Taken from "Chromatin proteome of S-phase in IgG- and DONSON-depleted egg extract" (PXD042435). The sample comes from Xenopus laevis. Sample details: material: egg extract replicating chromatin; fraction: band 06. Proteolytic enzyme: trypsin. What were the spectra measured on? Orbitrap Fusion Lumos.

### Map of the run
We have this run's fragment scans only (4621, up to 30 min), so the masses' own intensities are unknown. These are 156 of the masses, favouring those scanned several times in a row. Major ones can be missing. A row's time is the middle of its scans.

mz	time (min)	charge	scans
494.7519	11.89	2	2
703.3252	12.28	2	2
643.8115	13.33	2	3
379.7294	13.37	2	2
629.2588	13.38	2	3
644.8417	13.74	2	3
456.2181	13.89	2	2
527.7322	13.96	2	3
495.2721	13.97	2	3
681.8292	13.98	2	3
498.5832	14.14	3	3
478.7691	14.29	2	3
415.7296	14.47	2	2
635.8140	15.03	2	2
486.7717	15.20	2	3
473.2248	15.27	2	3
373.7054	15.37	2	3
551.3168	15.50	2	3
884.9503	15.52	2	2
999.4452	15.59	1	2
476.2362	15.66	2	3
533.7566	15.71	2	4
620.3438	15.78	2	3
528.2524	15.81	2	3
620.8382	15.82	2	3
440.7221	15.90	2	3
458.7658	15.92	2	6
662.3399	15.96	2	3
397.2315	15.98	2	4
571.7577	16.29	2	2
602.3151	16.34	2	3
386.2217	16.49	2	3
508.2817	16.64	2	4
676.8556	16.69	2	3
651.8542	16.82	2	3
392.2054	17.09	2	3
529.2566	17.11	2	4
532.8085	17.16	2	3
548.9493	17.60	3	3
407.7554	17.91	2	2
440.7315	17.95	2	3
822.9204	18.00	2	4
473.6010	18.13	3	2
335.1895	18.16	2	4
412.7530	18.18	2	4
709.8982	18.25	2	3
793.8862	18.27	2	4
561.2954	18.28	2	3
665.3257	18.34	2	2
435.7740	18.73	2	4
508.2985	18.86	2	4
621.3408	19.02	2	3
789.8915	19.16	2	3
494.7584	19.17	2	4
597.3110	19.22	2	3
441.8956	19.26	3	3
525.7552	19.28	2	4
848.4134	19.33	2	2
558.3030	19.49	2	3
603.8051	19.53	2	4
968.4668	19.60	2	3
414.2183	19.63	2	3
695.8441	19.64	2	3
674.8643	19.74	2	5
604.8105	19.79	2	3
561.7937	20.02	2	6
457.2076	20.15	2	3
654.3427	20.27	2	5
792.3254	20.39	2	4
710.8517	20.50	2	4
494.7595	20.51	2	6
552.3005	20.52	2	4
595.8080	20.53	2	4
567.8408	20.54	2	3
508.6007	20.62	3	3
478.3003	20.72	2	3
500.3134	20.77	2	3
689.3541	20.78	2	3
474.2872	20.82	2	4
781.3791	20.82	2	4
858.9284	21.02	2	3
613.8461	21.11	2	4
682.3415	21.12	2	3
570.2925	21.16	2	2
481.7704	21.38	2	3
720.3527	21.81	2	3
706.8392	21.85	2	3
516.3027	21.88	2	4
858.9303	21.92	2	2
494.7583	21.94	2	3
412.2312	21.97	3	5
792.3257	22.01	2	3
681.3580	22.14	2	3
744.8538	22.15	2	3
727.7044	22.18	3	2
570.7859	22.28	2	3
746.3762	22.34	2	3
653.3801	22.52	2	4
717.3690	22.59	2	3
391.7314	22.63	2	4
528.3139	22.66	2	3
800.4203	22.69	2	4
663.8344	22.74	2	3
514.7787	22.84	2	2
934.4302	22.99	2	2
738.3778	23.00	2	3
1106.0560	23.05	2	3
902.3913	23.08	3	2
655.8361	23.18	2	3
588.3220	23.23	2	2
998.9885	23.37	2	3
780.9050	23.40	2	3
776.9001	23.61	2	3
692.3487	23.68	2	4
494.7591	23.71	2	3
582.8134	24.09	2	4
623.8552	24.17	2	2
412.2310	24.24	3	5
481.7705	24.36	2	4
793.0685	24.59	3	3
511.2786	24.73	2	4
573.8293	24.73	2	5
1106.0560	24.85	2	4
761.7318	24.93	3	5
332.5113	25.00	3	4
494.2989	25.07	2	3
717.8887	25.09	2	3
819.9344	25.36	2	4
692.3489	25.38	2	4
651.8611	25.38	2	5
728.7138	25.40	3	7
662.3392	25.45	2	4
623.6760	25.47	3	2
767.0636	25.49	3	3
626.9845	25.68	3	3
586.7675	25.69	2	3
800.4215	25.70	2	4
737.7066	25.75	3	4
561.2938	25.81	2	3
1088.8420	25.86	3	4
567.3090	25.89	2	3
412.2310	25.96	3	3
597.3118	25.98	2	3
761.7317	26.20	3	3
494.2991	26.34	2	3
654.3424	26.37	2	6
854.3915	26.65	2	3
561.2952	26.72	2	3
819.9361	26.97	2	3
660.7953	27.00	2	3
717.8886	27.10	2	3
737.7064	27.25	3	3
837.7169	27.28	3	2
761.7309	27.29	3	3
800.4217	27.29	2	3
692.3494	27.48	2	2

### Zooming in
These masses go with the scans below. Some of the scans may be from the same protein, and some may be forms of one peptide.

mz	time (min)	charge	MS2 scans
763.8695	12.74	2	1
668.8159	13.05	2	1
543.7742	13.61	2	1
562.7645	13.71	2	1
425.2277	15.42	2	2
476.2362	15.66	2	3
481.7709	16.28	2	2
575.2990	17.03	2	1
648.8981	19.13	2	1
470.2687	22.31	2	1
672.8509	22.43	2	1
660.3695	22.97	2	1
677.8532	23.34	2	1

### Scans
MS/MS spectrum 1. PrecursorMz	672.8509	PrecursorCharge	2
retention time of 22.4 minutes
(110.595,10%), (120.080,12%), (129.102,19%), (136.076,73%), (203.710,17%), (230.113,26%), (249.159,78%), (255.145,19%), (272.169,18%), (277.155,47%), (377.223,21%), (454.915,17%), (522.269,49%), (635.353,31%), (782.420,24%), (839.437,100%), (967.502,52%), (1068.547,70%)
Sequence: LYTQGFISYPR - 0.99
Marked peaks: 839.437 = y(7) | 249.159 = a(2) | 136.076 = Y immonium | 1068.547 = y(9) | 967.502 = y(8) | 522.269 = y(4) | 277.155 = b(2) | 635.353 = y(5) | 230.113 = internal-TQ | 782.420 = y(6) | 255.145 = y(2)-17 | 272.169 = y(2) | 120.080 = F immonium

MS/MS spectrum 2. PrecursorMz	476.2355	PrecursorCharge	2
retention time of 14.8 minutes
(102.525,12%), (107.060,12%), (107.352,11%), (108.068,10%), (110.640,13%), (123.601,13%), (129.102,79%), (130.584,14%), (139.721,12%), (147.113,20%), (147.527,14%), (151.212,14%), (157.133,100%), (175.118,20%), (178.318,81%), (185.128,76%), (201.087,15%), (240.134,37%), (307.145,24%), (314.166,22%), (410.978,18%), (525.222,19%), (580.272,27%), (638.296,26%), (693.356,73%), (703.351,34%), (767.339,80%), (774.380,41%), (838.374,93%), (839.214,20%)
Sequence: IAELM(+15.99)AC(+57.02)K - 0.99
Marked peaks: 157.133 = a(2) | 838.374 = y(7) | 767.339 = y(6) | 129.102 = y(1)-18 | 185.128 = b(2) | 774.380 = y(7)-64 | 638.296 = y(5) | 307.145 = y(2) | 314.166 = b(3) | 147.113 = y(1) | 525.222 = y(4) | 201.087 = internal-AE

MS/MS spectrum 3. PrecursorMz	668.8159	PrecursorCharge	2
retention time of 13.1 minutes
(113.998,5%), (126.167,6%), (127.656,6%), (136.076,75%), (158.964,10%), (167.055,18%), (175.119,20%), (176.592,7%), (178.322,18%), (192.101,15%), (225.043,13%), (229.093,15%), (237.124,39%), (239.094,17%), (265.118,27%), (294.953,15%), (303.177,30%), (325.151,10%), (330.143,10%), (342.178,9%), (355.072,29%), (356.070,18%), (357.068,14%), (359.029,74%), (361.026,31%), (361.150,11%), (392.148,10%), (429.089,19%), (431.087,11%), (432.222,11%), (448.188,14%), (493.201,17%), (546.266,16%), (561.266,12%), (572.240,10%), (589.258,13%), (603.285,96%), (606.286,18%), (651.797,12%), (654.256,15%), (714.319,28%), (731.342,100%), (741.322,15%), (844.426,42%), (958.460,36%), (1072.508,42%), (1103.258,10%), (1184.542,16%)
Sequence: YTNNLQGNEQR - 0.99
Marked peaks: 731.342 = y(6) | 603.285 = y(5) | 136.076 = Y immonium | 1072.508 = y(9) | 844.426 = y(7) | 237.124 = a(2) | 958.460 = y(8) | 303.177 = y(2) | 714.319 = y(6)-17 | 265.118 = b(2) | 175.119 = y(1) | 606.286 = b(5) | 493.201 = b(4) | 546.266 = y(4) | 229.093 = internal-NN | 589.258 = b(5)-17 | 361.150 = b(3)-18 | 432.222 = y(3) | 330.143 = internal-TNN | 342.178 = internal-NNL

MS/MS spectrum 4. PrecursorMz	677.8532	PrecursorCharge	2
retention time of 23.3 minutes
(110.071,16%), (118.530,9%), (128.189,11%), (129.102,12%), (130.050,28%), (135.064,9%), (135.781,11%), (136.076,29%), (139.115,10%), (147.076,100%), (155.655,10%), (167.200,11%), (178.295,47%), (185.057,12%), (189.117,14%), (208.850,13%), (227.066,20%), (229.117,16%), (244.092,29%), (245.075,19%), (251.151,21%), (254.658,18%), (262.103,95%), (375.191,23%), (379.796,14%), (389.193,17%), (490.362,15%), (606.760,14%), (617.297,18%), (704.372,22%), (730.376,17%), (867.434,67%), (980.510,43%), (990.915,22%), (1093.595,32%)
Sequence: LHPLENYLLDQ - 0.99
Marked peaks: 147.076 = y(1) | 262.103 = y(2) | 867.434 = b(7) | 980.510 = b(8) | 1093.595 = b(9) | 244.092 = y(2)-18 | 136.076 = Y immonium | 130.050 = y(1)-17 | 375.191 = y(3) | 704.372 = b(6) | 251.151 = b(2) | 245.075 = y(2)-17 | 617.297 = internal-PLENY | 730.376 = internal-PLENYL | 110.071 = H immonium | 229.117 = internal-LD

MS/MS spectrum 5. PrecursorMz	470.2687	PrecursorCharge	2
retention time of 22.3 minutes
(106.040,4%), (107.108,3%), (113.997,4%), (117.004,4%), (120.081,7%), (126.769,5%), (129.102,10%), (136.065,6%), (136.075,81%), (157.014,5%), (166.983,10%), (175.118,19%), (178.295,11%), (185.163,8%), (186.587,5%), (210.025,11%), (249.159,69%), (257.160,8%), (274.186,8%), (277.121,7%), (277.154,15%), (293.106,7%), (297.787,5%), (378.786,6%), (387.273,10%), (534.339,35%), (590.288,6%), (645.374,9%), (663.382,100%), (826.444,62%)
Sequence: IYEFIVR - 0.99
Marked peaks: 663.382 = y(5) | 136.075 = Y immonium | 249.159 = a(2) | 826.444 = y(6) | 534.339 = y(4) | 175.118 = y(1) | 277.154 = b(2) | 387.273 = y(3) | 645.374 = y(5)-18 | 274.186 = y(2) | 257.160 = y(2)-17 | 120.081 = F immonium

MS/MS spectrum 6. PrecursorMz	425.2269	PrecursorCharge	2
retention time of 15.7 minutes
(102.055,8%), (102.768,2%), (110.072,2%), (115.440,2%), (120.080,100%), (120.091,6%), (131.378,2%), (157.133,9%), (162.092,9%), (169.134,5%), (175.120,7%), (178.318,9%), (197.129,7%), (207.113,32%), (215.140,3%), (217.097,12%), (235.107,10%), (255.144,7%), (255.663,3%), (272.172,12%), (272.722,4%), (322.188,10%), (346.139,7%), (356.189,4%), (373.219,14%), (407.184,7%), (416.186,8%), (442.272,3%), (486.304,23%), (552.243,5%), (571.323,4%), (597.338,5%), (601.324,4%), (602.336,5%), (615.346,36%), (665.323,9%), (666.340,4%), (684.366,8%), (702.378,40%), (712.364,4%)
Sequence: FSEITPR - 0.99
Marked peaks: 120.080 = F immonium | 702.378 = y(6) | 615.346 = y(5) | 207.113 = a(2) | 486.304 = y(4) | 373.219 = y(3) | 217.097 = b(2)-18 | 272.172 = y(2) | 235.107 = b(2) | 102.055 = E immonium | 684.366 = y(6)-18 | 346.139 = b(3)-18 | 255.144 = y(2)-17 | 197.129 = internal-IT-18 | 175.120 = y(1) | 597.338 = y(5)-18 | 356.189 = y(3)-17 | 215.140 = internal-IT

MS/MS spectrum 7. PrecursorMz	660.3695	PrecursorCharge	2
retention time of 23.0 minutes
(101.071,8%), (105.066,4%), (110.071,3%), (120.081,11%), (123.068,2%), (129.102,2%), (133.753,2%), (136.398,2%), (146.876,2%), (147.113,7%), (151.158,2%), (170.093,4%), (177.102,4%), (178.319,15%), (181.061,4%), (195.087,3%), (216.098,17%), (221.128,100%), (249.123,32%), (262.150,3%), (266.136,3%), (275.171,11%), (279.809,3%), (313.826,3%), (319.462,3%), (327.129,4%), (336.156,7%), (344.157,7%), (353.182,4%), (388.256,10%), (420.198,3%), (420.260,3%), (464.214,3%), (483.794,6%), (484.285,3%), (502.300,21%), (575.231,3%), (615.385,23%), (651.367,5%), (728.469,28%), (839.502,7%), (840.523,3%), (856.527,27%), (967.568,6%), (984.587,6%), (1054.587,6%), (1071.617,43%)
Sequence: TFSQQLLNLGAK - 0.99
Marked peaks: 221.128 = a(2) | 1071.617 = y(10) | 249.123 = b(2) | 728.469 = y(7) | 856.527 = y(8) | 615.385 = y(6) | 502.300 = y(5) | 216.098 = internal-SQ | 120.081 = F immonium | 275.171 = y(3) | 388.256 = y(4) | 101.071 = Q immonium | 839.502 = y(8)-17 | 344.157 = internal-SQQ | 147.113 = y(1) | 336.156 = b(3) | 1054.587 = y(10)-17 | 967.568 = y(9)-17 | 984.587 = y(9) | 651.367 = precursor-18^2 | 464.214 = b(4) | 484.285 = y(9)-17^2 | 129.102 = y(1)-18

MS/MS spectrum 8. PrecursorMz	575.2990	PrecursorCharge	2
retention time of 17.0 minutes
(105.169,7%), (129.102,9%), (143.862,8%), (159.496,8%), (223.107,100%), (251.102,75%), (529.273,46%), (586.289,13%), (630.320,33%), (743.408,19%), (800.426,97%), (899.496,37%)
Sequence: SYVGLTPEQR - 0.99
Marked peaks: 223.107 = a(2) | 800.426 = y(7) | 251.102 = b(2) | 529.273 = y(4) | 899.496 = y(8) | 630.320 = y(5) | 743.408 = y(6)

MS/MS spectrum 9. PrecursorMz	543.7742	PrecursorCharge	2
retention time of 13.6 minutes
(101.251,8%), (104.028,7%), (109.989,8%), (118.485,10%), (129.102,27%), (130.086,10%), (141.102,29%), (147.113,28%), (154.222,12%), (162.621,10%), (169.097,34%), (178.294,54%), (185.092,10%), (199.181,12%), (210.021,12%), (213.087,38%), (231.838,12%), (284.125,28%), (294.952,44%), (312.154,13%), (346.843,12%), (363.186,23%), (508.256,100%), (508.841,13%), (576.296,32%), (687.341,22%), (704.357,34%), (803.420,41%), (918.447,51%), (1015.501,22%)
Sequence: APDVQNVSEK - 0.99
Marked peaks: 508.256 = y(9)^2 | 918.447 = y(8) | 803.420 = y(7) | 213.087 = internal-PD | 169.097 = b(2) | 704.357 = y(6) | 576.296 = y(5) | 141.102 = a(2) | 147.113 = y(1) | 284.125 = b(3) | 129.102 = y(1)-18 | 363.186 = y(3) | 1015.501 = y(9) | 312.154 = internal-PDV | 130.086 = y(1)-17 | 185.092 = internal-PD-28

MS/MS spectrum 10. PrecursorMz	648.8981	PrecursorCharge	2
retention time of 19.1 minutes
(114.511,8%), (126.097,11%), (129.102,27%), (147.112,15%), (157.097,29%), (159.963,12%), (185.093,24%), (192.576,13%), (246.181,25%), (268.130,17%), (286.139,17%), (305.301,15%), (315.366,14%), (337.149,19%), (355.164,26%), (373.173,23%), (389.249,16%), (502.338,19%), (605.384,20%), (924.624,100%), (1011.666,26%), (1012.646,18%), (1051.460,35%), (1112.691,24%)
Sequence: SPTSPLLVINKK - 0.99
Marked peaks: 924.624 = y(8) | 157.097 = a(2) | 129.102 = y(1)-18 | 1011.666 = y(9) | 355.164 = b(4)-18 | 185.093 = b(2) | 1112.691 = y(10) | 373.173 = b(4) | 605.384 = y(11)^2 | 502.338 = y(4) | 268.130 = b(3)-18 | 286.139 = b(3) | 389.249 = y(3) | 147.112 = y(1)

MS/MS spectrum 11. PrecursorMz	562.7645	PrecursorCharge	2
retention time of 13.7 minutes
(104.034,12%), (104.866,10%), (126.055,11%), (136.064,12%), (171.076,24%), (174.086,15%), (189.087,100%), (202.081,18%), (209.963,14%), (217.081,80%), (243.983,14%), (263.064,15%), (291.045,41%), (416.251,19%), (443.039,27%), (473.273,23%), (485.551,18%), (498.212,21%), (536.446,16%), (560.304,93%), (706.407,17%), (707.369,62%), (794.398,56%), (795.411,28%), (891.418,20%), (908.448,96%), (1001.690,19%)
Sequence: SENSFSGPTAK - 0.99
Marked peaks: 189.087 = a(2) | 908.448 = y(9) | 560.304 = y(6) | 217.081 = b(2) | 707.369 = y(7) | 794.398 = y(8) | 473.273 = y(5) | 891.418 = y(9)-17 | 416.251 = y(4) | 202.081 = internal-NS | 174.086 = internal-NS-28

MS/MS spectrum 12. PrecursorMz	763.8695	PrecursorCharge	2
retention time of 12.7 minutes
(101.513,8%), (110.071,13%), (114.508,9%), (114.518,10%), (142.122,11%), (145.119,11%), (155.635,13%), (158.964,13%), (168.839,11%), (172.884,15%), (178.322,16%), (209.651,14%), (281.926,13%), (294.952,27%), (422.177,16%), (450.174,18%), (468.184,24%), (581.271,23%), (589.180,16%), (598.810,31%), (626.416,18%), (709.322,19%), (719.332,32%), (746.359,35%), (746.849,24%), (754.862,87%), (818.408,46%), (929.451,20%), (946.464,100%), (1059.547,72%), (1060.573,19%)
Sequence: ESNHLQVNQTSNR - 0.90
Marked peaks: 946.464 = y(8) | 754.862 = precursor-18^2 | 1059.547 = y(9) | 818.408 = y(7) | 719.332 = y(6) | 598.810 = y(10)^2 | 468.184 = b(4) | 581.271 = b(5) | 929.451 = y(8)-17 | 709.322 = b(6) | 450.174 = b(4)-18 | 110.071 = H immonium

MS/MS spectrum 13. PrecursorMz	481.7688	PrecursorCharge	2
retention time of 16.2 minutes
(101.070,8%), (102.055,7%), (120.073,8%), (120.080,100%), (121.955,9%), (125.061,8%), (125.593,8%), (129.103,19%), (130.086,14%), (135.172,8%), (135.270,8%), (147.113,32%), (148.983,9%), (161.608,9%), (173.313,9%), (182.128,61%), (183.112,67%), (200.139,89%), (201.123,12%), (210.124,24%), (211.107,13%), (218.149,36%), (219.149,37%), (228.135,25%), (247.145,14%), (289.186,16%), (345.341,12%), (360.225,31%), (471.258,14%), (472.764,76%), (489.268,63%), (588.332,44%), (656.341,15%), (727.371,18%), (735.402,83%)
Sequence: QVFVEAAAK - 0.99
Marked peaks: 120.080 = F immonium | 200.139 = a(2) | 735.402 = y(7) | 472.764 = precursor-18^2 | 489.268 = y(5) | 588.332 = y(6) | 219.149 = internal-VF-28 | 218.149 = y(2) | 147.113 = y(1) | 360.225 = y(4) | 228.135 = b(2) | 210.124 = b(2)-18 | 129.103 = y(1)-18 | 727.371 = b(7)-18 | 289.186 = y(3) | 656.341 = b(6)-18 | 247.145 = internal-VF | 471.258 = y(5)-18 | 130.086 = y(1)-17 | 211.107 = b(2)-17 | 201.123 = y(2)-17 | 101.070 = a(1) | 102.055 = E immonium

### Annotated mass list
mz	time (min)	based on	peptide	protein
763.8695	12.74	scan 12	ESNHLQVNQTSNR	top3a.L
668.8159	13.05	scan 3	YTNNLQGNEQR	top3a.L
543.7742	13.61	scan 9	APDVQNVSEK	LOW QUALITY PROTEIN: microcephalin-like (A0A8J1KSD0)
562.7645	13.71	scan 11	SENSFSGPTAK	top3a.L
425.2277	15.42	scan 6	FSEITPR	top3a.L
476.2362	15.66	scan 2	IAELM(+15.99)AC(+57.02)K	LOW QUALITY PROTEIN: microcephalin-like (A0A8J1KSD0)
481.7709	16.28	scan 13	QVFVEAAAK	top3a.L
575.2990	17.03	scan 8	SYVGLTPEQR	top3a.L
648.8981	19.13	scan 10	SPTSPLLVINKK	LOW QUALITY PROTEIN: microcephalin-like (A0A8J1KSD0)
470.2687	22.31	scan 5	IYEFIVR	top3a.L
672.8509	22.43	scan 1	LYTQGFISYPR	top3a.L
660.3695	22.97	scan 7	TFSQQLLNLGAK	LOW QUALITY PROTEIN: microcephalin-like (A0A8J1KSD0)
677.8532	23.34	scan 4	LHPLENYLLDQ	LOW QUALITY PROTEIN: microcephalin-like (A0A8J1KSD0)

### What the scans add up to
- Scans 1, 3, 5, 6, 8, 11, 12 and 13: 8 peptides of DNA topoisomerase (top3a.L, Q6GPC0). These scans cover residues 183-189, 359-369, 427-444, 554-563, 620-628, 771-783 and 990-1000 of its 1022 residues.
- Scans 2, 4, 7, 9 and 10: 5 peptides of LOW QUALITY PROTEIN: microcephalin-like (LOC108716177, A0A8J1KSD0). These scans cover residues 37-48, 428-439, 559-566, 789-798 and 809-819 of its 819 residues.